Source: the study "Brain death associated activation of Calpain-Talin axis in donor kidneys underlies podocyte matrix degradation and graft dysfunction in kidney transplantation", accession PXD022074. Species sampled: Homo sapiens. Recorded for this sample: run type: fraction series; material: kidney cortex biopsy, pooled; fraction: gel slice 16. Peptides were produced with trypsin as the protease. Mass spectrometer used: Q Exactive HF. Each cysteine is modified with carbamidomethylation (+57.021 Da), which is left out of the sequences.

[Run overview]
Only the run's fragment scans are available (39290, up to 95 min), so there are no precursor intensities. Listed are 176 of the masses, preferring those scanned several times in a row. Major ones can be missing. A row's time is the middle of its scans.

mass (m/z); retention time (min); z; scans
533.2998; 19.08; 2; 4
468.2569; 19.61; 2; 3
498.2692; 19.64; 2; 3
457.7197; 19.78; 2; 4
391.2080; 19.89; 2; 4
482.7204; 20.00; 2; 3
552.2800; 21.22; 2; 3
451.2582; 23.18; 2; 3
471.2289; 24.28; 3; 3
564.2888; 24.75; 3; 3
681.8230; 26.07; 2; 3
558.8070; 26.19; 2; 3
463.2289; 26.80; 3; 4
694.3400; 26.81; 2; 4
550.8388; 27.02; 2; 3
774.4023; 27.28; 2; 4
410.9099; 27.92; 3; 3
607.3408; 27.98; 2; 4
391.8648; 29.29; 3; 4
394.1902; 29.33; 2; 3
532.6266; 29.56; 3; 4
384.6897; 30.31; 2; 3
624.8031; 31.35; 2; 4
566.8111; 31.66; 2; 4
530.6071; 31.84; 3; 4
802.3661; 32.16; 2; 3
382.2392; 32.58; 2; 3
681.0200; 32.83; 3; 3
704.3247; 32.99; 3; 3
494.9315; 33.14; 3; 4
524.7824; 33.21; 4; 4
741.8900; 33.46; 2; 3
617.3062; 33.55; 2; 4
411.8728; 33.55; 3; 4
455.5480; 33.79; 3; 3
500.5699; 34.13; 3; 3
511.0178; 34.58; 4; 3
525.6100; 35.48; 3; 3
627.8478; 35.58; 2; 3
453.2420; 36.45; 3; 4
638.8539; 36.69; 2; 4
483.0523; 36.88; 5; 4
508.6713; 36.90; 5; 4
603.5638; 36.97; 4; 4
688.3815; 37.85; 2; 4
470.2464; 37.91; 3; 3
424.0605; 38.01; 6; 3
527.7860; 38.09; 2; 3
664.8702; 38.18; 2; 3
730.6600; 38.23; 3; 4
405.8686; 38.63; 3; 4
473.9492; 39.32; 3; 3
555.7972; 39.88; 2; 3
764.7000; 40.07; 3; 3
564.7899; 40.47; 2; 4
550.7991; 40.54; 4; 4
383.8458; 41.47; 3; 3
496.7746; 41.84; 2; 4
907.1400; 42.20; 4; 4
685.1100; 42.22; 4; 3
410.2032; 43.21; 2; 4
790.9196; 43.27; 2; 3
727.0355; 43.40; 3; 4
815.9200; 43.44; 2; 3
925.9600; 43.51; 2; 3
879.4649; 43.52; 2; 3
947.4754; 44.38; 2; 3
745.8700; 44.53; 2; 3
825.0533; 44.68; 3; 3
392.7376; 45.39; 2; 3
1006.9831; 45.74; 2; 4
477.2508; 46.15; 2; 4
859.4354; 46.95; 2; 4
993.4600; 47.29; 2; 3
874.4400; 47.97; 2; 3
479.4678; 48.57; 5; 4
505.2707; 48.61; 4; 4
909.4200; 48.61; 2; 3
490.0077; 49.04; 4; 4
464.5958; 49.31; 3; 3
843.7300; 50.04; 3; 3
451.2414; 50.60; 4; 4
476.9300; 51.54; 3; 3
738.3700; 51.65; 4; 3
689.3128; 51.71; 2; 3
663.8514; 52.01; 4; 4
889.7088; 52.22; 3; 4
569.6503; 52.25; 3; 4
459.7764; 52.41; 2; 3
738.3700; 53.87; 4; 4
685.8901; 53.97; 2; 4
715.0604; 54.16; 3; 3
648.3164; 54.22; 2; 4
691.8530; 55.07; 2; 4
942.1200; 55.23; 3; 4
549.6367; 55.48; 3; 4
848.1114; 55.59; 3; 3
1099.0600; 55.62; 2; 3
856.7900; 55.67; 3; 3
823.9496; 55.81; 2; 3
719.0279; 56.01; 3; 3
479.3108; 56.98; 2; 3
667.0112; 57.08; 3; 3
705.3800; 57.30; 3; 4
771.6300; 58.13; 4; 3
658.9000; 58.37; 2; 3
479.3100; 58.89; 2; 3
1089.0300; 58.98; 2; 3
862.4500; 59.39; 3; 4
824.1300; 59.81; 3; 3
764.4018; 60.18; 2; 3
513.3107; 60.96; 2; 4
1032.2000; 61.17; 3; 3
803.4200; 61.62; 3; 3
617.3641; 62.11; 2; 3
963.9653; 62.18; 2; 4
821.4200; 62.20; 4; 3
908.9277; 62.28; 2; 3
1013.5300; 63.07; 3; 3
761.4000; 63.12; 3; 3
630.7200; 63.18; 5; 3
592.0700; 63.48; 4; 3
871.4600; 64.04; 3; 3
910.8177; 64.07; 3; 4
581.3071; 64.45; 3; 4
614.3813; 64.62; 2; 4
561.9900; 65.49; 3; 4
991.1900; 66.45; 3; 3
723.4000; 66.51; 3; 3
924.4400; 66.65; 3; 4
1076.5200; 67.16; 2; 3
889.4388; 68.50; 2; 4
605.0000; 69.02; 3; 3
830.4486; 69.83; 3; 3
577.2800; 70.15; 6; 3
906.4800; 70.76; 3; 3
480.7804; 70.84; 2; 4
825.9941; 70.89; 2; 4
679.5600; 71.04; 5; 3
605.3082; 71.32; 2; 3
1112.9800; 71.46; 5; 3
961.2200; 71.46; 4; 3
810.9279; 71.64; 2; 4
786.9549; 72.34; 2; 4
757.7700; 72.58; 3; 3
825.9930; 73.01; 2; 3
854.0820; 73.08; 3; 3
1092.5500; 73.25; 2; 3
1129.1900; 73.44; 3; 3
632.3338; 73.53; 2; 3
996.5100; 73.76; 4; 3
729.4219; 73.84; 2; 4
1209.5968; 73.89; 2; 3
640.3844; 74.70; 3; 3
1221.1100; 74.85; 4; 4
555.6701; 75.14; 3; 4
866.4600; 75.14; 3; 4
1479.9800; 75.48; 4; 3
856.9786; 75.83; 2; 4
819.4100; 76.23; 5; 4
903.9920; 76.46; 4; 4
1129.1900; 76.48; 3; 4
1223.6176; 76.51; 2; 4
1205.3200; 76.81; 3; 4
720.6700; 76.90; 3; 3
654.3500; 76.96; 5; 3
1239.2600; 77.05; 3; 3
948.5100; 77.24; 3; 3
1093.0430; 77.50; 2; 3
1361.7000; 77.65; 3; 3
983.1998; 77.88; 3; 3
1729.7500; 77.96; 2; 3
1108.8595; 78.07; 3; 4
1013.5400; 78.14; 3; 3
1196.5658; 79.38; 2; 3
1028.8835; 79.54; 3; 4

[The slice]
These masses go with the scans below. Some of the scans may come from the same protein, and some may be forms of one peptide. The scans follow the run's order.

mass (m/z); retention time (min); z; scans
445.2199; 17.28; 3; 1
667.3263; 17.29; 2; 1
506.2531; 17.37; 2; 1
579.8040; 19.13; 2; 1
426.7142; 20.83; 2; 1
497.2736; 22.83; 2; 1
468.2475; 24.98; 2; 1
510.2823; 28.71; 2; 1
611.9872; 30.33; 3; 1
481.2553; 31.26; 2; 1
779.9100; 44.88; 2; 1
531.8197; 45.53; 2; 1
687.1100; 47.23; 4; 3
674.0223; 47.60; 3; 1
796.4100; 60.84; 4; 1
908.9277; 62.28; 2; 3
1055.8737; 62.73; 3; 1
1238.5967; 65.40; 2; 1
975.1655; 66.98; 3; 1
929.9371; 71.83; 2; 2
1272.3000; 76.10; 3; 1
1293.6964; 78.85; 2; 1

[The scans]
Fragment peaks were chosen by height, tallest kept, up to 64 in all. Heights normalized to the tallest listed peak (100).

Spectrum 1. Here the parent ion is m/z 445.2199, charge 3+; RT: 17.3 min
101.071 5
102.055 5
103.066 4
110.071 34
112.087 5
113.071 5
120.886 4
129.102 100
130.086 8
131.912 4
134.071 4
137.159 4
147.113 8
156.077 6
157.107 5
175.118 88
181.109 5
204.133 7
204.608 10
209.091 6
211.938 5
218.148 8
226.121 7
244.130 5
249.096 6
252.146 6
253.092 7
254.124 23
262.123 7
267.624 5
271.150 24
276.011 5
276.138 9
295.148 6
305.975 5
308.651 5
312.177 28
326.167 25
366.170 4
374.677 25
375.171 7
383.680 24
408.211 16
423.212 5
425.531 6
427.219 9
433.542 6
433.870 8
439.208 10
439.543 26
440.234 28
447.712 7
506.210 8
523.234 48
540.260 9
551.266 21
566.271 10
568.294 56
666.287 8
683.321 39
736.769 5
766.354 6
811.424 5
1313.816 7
Top hit: NRHDKDQQHR
Confidence: 99%
Explained peaks: y1 at 175.12, y4 at 568.29, b4 at 523.23, y5 at 683.32, Imm-H at 110.07, y3 at 440.23, y2 at 312.18, parent-NH3 3+ at 439.54, b5 2+ at 326.17, b6-H2O 2+ at 374.68, b6 2+ at 383.68, b2 at 271.15, b2-NH3 at 254.12, y4-NH3 at 551.27, b3 at 408.21, parent-H2O 3+ at 439.21, b3 2+ at 204.61, y4-NH3 2+ at 276.14, y5-NH3 at 666.29, b4-NH3 at 506.21, b7 2+ at 447.71, internal HD at 253.09, b6-NH3 2+ at 375.17, b4 2+ at 262.12, b6 at 766.35, y2-NH3 at 295.15, internal DK at 244.13, y6 at 811.42, y3-NH3 at 423.21, Imm-Q at 101.07, y1-H2O at 157.11, Imm-R-NH3 at 112.09

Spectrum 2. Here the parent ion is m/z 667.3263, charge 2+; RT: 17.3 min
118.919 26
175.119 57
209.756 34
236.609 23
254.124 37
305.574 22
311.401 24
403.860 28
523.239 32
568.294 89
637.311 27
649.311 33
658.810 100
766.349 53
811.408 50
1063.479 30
Same neutral mass as scan 1, in a different charge state and at about the same time. The peaks in common include scan 1's b4, b6, y1, y4 and y6.
Top hit: NRHDKDQQHR
Confidence: 90%
Explained peaks: parent-NH3 2+ at 658.81, y4 at 568.29, y1 at 175.12, b6 at 766.35, y6 at 811.41, b2-NH3 at 254.12, b4 at 523.24

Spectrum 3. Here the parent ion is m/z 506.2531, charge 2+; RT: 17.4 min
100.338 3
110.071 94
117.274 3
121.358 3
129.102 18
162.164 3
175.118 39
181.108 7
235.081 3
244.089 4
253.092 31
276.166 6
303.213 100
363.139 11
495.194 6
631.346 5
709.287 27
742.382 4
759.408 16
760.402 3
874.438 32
Top hit: HDQNVDKR
Confidence: 99%
Explained peaks: y2 at 303.21, Imm-H at 110.07, y1 at 175.12, y7 at 874.44, b2 at 253.09, b6 at 709.29, y6 at 759.41, b3-H2O at 363.14, b4 at 495.19, y5 at 631.35, y6-NH3 at 742.38, b2-H2O at 235.08

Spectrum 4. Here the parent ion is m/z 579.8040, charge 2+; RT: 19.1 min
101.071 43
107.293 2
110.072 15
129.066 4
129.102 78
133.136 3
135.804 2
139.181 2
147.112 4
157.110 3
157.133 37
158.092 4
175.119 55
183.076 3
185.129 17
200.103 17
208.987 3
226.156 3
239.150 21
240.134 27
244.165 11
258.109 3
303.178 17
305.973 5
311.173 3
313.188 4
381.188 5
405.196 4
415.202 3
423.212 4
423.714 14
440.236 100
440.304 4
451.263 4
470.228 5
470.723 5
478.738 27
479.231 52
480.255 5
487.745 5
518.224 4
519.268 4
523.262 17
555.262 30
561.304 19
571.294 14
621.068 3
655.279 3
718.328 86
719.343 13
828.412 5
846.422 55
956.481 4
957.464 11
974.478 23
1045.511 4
Top hit: LAQKYDHQR
Confidence: 99%
Explained peaks: y3 at 440.24, y5 at 718.33, y6 at 846.42, y1 at 175.12, y7-NH3 2+ at 479.23, Imm-Q at 101.07, a2 at 157.13, y4 at 555.26, y7-H2O 2+ at 478.74, y7 at 974.48, b2 at 185.13, y2 at 303.18, y8 2+ at 523.26, internal AQ at 200.10, Imm-H at 110.07, y6 2+ at 423.71, parent-NH3 2+ at 571.29, y6-H2O at 828.41, y7 2+ at 487.75, y3-NH3 at 423.21, b3 at 313.19, y1-NH3 at 158.09, y8 at 1045.51, y6-NH3 2+ at 415.20, y1-H2O at 157.11

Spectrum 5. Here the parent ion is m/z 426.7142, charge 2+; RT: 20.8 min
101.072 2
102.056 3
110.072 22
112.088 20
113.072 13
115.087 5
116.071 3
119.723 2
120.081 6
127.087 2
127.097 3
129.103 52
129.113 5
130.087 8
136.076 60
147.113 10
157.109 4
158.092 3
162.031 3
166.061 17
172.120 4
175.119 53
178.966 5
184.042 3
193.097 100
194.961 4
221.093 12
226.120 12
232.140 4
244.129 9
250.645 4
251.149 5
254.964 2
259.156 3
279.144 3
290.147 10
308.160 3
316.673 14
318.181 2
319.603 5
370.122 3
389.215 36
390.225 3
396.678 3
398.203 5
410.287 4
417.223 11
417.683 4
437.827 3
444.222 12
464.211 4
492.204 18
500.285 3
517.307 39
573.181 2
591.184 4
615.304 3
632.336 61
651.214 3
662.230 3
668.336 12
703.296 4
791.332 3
Top hit: GYDKVDR
Confidence: 99%
Explained peaks: a2 at 193.10, y5 at 632.34, Imm-Y at 136.08, y1 at 175.12, y4 at 517.31, y3 at 389.22, Imm-R-NH3 at 112.09, y5 2+ at 316.67, b2 at 221.09, y2 at 290.15, internal DK at 244.13, Imm-R at 129.11, y6 2+ at 398.20, b4 at 464.21, y4-NH3 2+ at 250.65, y1-H2O at 157.11, y5-NH3 2+ at 308.16, y5-NH3 at 615.30, y1-NH3 at 158.09, y4-NH3 at 500.29, y4 2+ at 259.16

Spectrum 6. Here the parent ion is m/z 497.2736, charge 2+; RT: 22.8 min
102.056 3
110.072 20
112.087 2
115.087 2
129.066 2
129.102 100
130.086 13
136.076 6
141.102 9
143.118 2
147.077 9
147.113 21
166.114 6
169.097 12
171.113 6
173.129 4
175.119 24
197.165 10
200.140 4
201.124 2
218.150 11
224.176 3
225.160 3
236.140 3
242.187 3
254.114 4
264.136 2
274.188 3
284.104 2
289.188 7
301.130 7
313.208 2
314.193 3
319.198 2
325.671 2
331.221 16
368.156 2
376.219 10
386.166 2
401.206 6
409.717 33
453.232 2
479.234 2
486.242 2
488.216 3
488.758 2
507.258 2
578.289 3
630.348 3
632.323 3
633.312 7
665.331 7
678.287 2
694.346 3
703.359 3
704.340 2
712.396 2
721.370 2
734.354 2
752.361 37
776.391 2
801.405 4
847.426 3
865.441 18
Top hit: KLSSAMSAAK
Confidence: 99%
Explained peaks: y1-H2O at 129.10, y8 at 752.36, y1 at 147.11, y9 at 865.44, y1-NH3 at 130.09, y2 at 218.15, y4 at 376.22, y3 at 289.19, y7 at 665.33, y2-H2O at 200.14, b2 at 242.19, b9 at 847.43, b2-H2O at 224.18, b2-NH3 at 225.16, y6 at 578.29, y5 at 507.26, b8 at 776.39, parent-NH3 2+ at 488.76, y8-H2O at 734.35, y2-NH3 at 201.12

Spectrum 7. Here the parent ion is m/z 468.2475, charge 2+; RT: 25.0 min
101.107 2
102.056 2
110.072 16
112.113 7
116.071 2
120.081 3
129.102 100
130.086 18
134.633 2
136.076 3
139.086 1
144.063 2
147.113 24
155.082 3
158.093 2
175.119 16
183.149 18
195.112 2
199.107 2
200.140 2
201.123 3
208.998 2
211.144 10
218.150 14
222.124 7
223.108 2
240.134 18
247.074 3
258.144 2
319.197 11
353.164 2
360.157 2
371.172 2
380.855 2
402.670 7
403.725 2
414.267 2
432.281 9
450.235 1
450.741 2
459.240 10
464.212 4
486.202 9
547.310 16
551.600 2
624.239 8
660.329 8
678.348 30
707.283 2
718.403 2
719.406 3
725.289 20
Top hit: EKMDLTAK
Confidence: 99%
Explained peaks: y1-H2O at 129.10, y6 at 678.35, y1 at 147.11, b2-H2O at 240.13, y1-NH3 at 130.09, y5 at 547.31, y2 at 218.15, y3 at 319.20, parent-H2O 2+ at 459.24, b4-H2O at 486.20, y4 at 432.28, y2-NH3 at 201.12, internal MD at 247.07, y7 2+ at 403.73, b3-H2O at 371.17, internal MDL at 360.16, Imm-K at 101.11, b2 at 258.14, a1 at 102.06, y2-H2O at 200.14, y4-H2O at 414.27

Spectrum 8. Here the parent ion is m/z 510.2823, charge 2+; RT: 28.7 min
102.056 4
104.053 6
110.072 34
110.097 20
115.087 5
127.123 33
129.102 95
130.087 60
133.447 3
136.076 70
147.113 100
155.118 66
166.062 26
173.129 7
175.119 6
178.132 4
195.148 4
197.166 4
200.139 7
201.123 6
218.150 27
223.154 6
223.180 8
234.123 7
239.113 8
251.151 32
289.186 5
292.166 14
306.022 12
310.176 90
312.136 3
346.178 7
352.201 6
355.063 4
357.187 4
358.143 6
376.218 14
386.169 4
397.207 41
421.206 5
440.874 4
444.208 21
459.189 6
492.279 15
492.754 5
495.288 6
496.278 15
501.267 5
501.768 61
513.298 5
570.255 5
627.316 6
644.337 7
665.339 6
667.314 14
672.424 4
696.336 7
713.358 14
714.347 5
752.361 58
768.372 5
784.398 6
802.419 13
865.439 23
Against scan 6, this peptide measures about 26.02 Da heavier. The peaks in common include that scan's y1, y2, y3, y4, y7, y8 and y9. Shifted by that mass: scan 6's b8 to 802.42.
Top hit: (+26)-KLSSAMSAAK
Confidence: 90%
Explained peaks: y1 at 147.11, y1-H2O at 129.10, b1 at 155.12, parent-NH3 2+ at 501.77, y1-NH3 at 130.09, y8 at 752.36, a1 at 127.12, y2 at 218.15, y9 at 865.44, b5-NH3 at 496.28, b7-H2O at 713.36, y4 at 376.22, b8 at 802.42, y2-H2O at 200.14, b6 at 644.34, Imm-M at 104.05, b6-NH3 at 627.32, y2-NH3 at 201.12, b8-H2O at 784.40, b5-H2O at 495.29, y7 at 665.34, y3 at 289.19, b7-NH3 at 714.35, parent-H2O 2+ at 501.27, b5 at 513.30, b7-H2O 2+ at 357.19

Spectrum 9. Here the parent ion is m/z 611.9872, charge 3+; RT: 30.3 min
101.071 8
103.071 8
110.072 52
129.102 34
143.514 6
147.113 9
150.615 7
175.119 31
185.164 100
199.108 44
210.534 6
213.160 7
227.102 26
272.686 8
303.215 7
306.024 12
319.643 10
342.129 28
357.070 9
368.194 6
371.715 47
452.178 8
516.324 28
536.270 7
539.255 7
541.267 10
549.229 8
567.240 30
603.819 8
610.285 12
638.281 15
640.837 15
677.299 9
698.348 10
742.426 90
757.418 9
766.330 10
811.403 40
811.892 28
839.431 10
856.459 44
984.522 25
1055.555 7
Top hit: VIPEDGPAAQNPENVKR
Confidence: 99%
Explained peaks: a2 at 185.16, y6 at 742.43, y6 2+ at 371.72, internal PE-CO at 199.11, y7 at 856.46, y15 2+ at 811.40, y1 at 175.12, internal PEDGPA at 567.24, y4 at 516.32, internal PED at 342.13, internal PE at 227.10, y8 at 984.52, y12 2+ at 640.84, y13 2+ at 698.35, y15 3+ at 541.27, y7-NH3 at 839.43, Imm-Q at 101.07, y11-NH3 2+ at 603.82, y2 at 303.22, b2 at 213.16, b5-H2O at 536.27, y9 at 1055.56, internal PAAQ at 368.19

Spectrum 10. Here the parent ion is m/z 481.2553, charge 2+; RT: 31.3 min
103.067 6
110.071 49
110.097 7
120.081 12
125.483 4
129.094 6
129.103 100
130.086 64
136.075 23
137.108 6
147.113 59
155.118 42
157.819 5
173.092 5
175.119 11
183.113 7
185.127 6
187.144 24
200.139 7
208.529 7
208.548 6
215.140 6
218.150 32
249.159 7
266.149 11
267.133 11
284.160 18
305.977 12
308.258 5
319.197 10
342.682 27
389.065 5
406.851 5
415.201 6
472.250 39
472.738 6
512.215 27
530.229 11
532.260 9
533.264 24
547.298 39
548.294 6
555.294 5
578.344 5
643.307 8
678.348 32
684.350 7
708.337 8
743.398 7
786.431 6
Against scan 7, the neutral mass is about 26.02 Da heavier. The peaks in common include that scan's y1, y2, y3 and y6. Shifted by that mass: that scan's b2 to 284.16.
Top hit: (+26)-EKMDLTAK
Confidence: 90%
Explained peaks: y1-H2O at 129.10, y1-NH3 at 130.09, y1 at 147.11, parent-H2O 2+ at 472.25, y6 at 678.35, y2 at 218.15, b4-H2O at 512.22, internal LT-CO at 187.14, b2 at 284.16, b2-H2O at 266.15, b2-NH3 at 267.13, b4 at 530.23, y3 at 319.20, b5 at 643.31, y2-H2O at 200.14, internal LT at 215.14, b3 at 415.20, parent-NH3 2+ at 472.74, internal TA at 173.09

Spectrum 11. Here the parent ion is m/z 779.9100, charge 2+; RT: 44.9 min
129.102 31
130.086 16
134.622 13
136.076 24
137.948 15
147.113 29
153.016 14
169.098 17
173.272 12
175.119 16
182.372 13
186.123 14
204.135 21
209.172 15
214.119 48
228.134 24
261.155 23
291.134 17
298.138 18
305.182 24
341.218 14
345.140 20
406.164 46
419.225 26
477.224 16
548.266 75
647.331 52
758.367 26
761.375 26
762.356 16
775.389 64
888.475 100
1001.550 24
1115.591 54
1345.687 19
Top hit: VNTENLLQVENTGK
Confidence: 99%
Explained peaks: y8 at 888.48, y5 at 548.27, y7 at 775.39, y10 at 1115.59, y6 at 647.33, b2 at 214.12, y1-H2O at 129.10, y1 at 147.11, y4 at 419.23, y7-NH3 at 758.37, y3 at 305.18, y9 at 1001.55, internal NL at 228.13, y2 at 204.14, internal NTE at 345.14, y12 at 1345.69, b3-NH3 at 298.14, y1-NH3 at 130.09, a2 at 186.12, internal NLL at 341.22

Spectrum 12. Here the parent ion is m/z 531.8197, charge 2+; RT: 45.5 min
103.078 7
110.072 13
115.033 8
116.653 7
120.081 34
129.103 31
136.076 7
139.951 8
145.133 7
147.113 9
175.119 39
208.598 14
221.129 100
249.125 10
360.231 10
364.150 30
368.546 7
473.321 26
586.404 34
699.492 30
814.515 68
Top hit: TFDLLIGKR
Confidence: 99%
Explained peaks: a2 at 221.13, y7 at 814.52, y1 at 175.12, y5 at 586.40, Imm-F at 120.08, b3 at 364.15, y6 at 699.49, y4 at 473.32, y3 at 360.23, b2 at 249.13

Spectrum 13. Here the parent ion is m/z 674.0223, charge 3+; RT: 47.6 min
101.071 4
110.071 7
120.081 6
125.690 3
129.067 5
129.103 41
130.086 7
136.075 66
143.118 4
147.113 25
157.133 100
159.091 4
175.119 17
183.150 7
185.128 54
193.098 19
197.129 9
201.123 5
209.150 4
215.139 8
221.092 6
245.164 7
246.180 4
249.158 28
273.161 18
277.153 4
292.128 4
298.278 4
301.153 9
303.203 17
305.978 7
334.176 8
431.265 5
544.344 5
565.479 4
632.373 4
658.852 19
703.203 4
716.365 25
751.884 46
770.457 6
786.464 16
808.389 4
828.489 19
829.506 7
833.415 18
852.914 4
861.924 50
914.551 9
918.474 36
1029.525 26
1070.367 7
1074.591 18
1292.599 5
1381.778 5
Top hit: ALLGYADNQCKLELQGVK
Confidence: 99%
Explained peaks: a2 at 157.13, Imm-Y at 136.08, b2 at 185.13, y15 2+ at 861.92, y13 2+ at 751.88, y1-H2O at 129.10, y16 2+ at 918.47, y12 2+ at 716.37, y1 at 147.11, internal GY-CO at 193.10, y11 2+ at 658.85, y14 2+ at 833.42, y9 at 1074.59, y3 at 303.20, y7 at 786.46, internal LGY at 334.18, y1-NH3 at 130.09, internal GY at 221.09, y5 at 544.34, y4 at 431.27, y2 at 246.18, internal GYA at 292.13, Imm-Q at 101.07, y15-H2O 2+ at 852.91

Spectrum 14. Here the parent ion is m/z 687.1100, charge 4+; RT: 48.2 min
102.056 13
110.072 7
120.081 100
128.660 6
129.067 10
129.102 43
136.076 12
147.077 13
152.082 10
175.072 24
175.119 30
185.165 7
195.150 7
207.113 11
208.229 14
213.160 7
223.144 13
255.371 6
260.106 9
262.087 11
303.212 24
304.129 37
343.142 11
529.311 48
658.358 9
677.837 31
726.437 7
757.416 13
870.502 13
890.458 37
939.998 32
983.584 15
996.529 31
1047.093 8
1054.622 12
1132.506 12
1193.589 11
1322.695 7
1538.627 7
Top hit: none found

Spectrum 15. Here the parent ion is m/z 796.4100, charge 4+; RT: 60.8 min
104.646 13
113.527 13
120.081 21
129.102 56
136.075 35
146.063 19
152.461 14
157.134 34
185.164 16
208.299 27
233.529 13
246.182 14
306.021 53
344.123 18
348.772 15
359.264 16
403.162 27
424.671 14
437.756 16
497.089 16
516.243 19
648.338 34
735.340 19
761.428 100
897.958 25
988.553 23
Top hit: AIM(ox)GSGKEDYTGKDVLILGGGDGGILCEIVK as its M+1 isotope
Confidence: 90%
Explained peaks: y6 at 761.43, y1-H2O at 129.10, Imm-Y at 136.08, a2 at 157.13, y5 at 648.34, b17 2+ at 897.96, y9 at 988.55, b14 2+ at 735.34, y3 at 359.26, y7 2+ at 437.76, y2 at 246.18

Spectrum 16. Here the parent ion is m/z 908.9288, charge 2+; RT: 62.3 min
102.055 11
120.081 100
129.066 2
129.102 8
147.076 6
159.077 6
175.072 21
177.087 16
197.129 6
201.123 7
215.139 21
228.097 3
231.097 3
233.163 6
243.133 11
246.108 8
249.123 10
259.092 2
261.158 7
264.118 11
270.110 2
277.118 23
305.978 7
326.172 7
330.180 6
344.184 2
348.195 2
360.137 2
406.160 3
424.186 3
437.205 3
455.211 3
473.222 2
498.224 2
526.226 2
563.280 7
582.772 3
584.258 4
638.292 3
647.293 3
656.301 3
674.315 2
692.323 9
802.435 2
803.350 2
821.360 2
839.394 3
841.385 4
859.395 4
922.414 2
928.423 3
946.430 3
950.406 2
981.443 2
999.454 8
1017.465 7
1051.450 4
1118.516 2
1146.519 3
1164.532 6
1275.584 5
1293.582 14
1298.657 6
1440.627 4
Top hit: ELTEEKESAFEFLSSA
Confidence: 99%
Explained peaks: Imm-F at 120.08, internal FE at 277.12, a2 at 215.14, internal SS at 175.07, y2 at 177.09, b11 at 1293.58, a1 at 102.06, b2 at 243.13, y3 at 264.12, internal FE-CO at 249.12, y3-H2O at 246.11, b9-H2O at 999.45, internal LS at 201.12, b3-H2O at 326.17, b9 at 1017.47, internal FL at 261.16, b10 at 1164.53, internal FL-CO at 233.16, internal SS-CO at 147.08, y2-H2O at 159.08, b11-H2O at 1275.58, b7 at 859.40, b5-H2O at 584.26, b12 at 1440.63, b7-H2O at 841.39, b10-H2O at 1146.52, internal FEF at 424.19, b11 2+ at 647.29, b8 at 946.43, b4-H2O at 455.21, internal TE at 231.10, b11-H2O 2+ at 638.29, b10 2+ at 582.77, b8-H2O at 928.42, b4 at 473.22, internal TEE at 360.14, b3 at 344.18, internal EE at 259.09

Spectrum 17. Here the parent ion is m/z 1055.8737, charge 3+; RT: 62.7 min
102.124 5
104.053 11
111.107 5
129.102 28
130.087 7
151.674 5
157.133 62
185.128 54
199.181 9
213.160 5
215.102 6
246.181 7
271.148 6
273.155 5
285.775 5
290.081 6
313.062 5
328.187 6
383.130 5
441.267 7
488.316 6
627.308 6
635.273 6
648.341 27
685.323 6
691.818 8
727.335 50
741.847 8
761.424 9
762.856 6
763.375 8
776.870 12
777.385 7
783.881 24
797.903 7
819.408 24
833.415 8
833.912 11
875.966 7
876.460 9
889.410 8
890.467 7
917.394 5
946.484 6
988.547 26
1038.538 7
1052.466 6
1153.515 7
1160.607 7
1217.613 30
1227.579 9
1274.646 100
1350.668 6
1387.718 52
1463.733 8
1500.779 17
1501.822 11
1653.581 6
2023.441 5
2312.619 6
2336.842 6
Top hit: AIMGSGKEDYTGKDVLILGGGDGGILCEIVK
Confidence: 99%
Explained peaks: y13 at 1274.65, a2 at 157.13, b2 at 185.13, y14 at 1387.72, b14 2+ at 727.34, y12 at 1217.61, y1-H2O at 129.10, y5 at 648.34, y9 at 988.55, y15 at 1500.78, b15 2+ at 776.87, b16 2+ isotope at 833.91, Imm-M at 104.05, y6 at 761.42, b16 2+ at 833.42, b9 at 889.41, y11 at 1160.61, b11 at 1153.52, y2 at 246.18, y1-NH3 at 130.09, b10 at 1052.47, y4 at 488.32, internal DV at 215.10, internal CE at 290.08, b18 2+ at 946.48, internal DVL at 328.19, internal VL at 213.16, internal SGK at 273.16

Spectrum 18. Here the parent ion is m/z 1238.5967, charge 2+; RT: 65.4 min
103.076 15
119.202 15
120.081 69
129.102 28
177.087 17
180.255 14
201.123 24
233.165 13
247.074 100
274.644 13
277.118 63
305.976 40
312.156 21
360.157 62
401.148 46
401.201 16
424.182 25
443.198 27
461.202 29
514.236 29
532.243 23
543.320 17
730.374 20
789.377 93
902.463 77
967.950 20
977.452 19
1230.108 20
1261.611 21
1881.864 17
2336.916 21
Top hit: MDLTAKELTEEKESAFEFLSSA
Confidence: 90%
Explained peaks: b2 at 247.07, b7 at 789.38, b8 at 902.46, Imm-F at 120.08, internal FE at 277.12, b3 at 360.16, b4 at 461.20, b5-H2O at 514.24, b4-H2O at 443.20, internal LS at 201.12, b5 at 532.24, b11 at 1261.61, b17-H2O 2+ at 967.95, y2 at 177.09, internal DLTA at 401.20

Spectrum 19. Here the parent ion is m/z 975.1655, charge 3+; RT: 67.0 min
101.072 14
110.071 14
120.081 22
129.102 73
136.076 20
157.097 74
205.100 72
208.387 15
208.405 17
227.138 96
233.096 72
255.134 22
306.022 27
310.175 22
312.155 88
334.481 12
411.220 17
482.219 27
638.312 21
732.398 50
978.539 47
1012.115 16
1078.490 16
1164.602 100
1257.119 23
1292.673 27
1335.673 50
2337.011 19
Top hit: (+26)-EVGVYEALKDDSWLKGEFVTTVQQR
Confidence: 40%
Explained peaks: y10 at 1164.60, a2 at 227.14, b3 at 312.16, internal VG at 157.10, internal VG-CO at 129.10, y6 at 732.40, y8 at 978.54, y11 at 1292.67, y21 2+ at 1257.12, Imm-F at 120.08, b2 at 255.13, Imm-Y at 136.08, b4 at 411.22, Imm-Q at 101.07

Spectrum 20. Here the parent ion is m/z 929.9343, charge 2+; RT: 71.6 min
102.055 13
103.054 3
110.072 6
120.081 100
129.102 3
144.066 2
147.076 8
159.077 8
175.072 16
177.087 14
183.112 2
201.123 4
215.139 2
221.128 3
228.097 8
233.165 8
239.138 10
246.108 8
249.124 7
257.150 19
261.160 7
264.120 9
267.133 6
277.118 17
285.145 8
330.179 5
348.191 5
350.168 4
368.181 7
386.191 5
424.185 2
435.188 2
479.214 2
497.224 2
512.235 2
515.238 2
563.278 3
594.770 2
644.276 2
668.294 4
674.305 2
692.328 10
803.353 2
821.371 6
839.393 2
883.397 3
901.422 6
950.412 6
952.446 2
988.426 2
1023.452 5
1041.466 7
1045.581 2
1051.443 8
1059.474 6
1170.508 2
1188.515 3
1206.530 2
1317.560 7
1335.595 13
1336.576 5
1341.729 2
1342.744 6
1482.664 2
Compared with scan 16, this peptide measures about 42.01 Da heavier. Shared peaks include scan 16's y2 and y3. Shifted by that mass: scan 16's b2 to 285.15, b3 to 386.19, b4 to 515.24, b7 to 901.42, b9 to 1059.47.
Top hit: (ac)-ELTEEKESAFEFLSSA
Confidence: 85%
Explained peaks: Imm-F at 120.08, a2 at 257.15, internal FE at 277.12, internal SS at 175.07, y2 at 177.09, Imm-E at 102.06, b11 at 1335.60, y3 at 264.12, internal SS-CO at 147.08, internal FL-CO at 233.17, y2-H2O at 159.08, b2 at 285.15, y3-H2O at 246.11, b3-H2O at 368.18, internal FL at 261.16, internal FE-CO at 249.12, b9-H2O at 1041.47, b11-H2O at 1317.56, b2-H2O at 267.13, b9 at 1059.47, b7 at 901.42, internal FLS at 348.19, internal FLS-H2O at 330.18, b3 at 386.19, internal LS at 201.12, b11 2+ at 668.29, b7-H2O at 883.40, b4-H2O at 497.22, a1 at 144.07, b10-H2O 2+ at 594.77, b10 at 1206.53, internal LS-H2O at 183.11, internal ESAF at 435.19, b5 at 644.28, b12 at 1482.66, internal FEF at 424.19, b4 at 515.24, internal LT at 215.14

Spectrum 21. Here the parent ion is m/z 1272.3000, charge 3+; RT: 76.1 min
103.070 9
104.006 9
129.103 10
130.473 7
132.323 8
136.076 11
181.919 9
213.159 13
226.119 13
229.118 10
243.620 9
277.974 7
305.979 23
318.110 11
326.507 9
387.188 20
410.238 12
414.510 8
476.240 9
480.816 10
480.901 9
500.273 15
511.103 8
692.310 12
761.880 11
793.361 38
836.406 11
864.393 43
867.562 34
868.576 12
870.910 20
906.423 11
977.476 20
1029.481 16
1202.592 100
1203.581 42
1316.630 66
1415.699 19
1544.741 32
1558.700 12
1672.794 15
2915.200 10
Top hit: EGMYIAEEIHNTGLLSALDLVEVNPQLATSEEEAK as its M+1 isotope
Confidence: 90%
Explained peaks: y11 at 1202.59, y12 at 1316.63, y8 at 864.39, y7 at 793.36, y14 at 1544.74, b16-H2O 2+ at 870.91, internal SALD at 387.19, y9 at 977.48, y13 at 1415.70, b19 2+ at 1029.48, internal PQ at 226.12, internal LV at 213.16, y6 at 692.31, internal PQLA at 410.24, b14 at 1558.70, Imm-Y at 136.08, b17-H2O 2+ at 906.42, b15 2+ at 836.41, b3 at 318.11, y1-H2O at 129.10, internal LD at 229.12, y4 at 476.24

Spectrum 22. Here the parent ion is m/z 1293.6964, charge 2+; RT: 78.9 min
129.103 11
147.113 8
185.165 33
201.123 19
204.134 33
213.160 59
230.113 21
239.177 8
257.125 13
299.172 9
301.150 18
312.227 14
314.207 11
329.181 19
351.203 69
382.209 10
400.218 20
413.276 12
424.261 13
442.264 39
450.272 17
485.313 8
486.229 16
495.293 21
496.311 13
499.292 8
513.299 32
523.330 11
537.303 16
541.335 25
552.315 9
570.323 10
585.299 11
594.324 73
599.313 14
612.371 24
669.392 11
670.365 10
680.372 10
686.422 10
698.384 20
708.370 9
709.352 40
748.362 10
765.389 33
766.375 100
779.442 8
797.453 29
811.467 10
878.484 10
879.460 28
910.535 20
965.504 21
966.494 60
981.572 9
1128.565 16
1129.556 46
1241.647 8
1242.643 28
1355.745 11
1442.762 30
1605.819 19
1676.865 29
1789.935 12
Top hit: VLVTGAAGQIAYSLLYSIGN(deam)GSVFGK
Confidence: 95%
Explained peaks: y8 at 766.38, y6 at 594.32, y3 at 351.20, y10 at 966.49, b2 at 213.16, y11 at 1129.56, y7 at 709.35, a2 at 185.17, y2 at 204.13, y14 at 1442.76, y16 at 1676.87, b9 at 797.45, y9 at 879.46, y12 at 1242.64, b6 at 541.34, b7 at 612.37, internal TGA at 230.11, b10 at 910.54, y15 at 1605.82, internal VTGA at 329.18, internal VT at 201.12, internal TGAA at 301.15, y4 at 450.27, y5 at 537.30, b3 at 312.23, internal AGQ at 257.13, b4 at 413.28, y17 at 1789.94, b6-H2O at 523.33, b8 at 669.39, internal LVT at 314.21, y1-H2O at 129.10, y8-H2O at 748.36, b11 at 981.57, internal GQI at 299.17, b9-H2O at 779.44, y1 at 147.11

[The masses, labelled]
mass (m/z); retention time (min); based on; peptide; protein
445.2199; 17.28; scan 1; NRHDKDQQHR; APOL2
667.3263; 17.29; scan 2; NRHDKDQQHR; APOL2
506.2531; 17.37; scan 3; HDQNVDKR; OGDH
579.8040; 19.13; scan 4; LAQKYDHQR; CNN1
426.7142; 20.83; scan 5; GYDKVDR; PQBP1
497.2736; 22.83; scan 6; KLSSAMSAAK; MDH1
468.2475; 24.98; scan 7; EKMDLTAK; MDH1
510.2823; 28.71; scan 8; (+26)-KLSSAMSAAK; MDH1
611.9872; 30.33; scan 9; VIPEDGPAAQNPENVKR; OGDH
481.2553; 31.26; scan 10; (+26)-EKMDLTAK; MDH1
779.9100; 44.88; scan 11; VNTENLLQVENTGK; PBLD
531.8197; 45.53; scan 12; TFDLLIGKR; ARG2
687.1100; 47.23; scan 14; not assigned; -
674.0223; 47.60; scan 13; ALLGYADNQCKLELQGVK; GLOD4
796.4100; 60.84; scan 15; AIM(ox)GSGKEDYTGKDVLILGGGDGGILCEIVK as its M+1 isotope; SMS
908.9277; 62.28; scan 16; ELTEEKESAFEFLSSA; MDH1
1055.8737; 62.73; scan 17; AIMGSGKEDYTGKDVLILGGGDGGILCEIVK; SMS
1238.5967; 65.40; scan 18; MDLTAKELTEEKESAFEFLSSA; MDH1
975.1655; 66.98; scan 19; (+26)-EVGVYEALKDDSWLKGEFVTTVQQR (only a guess); MDH1, if the peptide is right
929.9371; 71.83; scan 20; (ac)-ELTEEKESAFEFLSSA; MDH1
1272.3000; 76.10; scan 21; EGMYIAEEIHNTGLLSALDLVEVNPQLATSEEEAK as its M+1 isotope; ARG2
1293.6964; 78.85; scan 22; VLVTGAAGQIAYSLLYSIGN(deam)GSVFGK; MDH1

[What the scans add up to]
- Scans 3 and 9: 2 peptides of 2-oxoglutarate dehydrogenase complex component E1 (OGDH, Q02218). These scans cover residues 691-698 and 884-900 of its 1023 residues.
- Scans 6, 7, 8, 10, 16, 18, 20 and 22: 5 peptides of Malate dehydrogenase, cytoplasmic (MDH1, P40925). These scans cover residues 7-32, 239-248 and 311-334 of its 334 residues. Scan 19 may belong here too.
- Scans 12 and 21: 2 peptides of Arginase-2, mitochondrial (ARG2, P78540). These scans cover residues 234-242 and 275-309 of its 354 residues.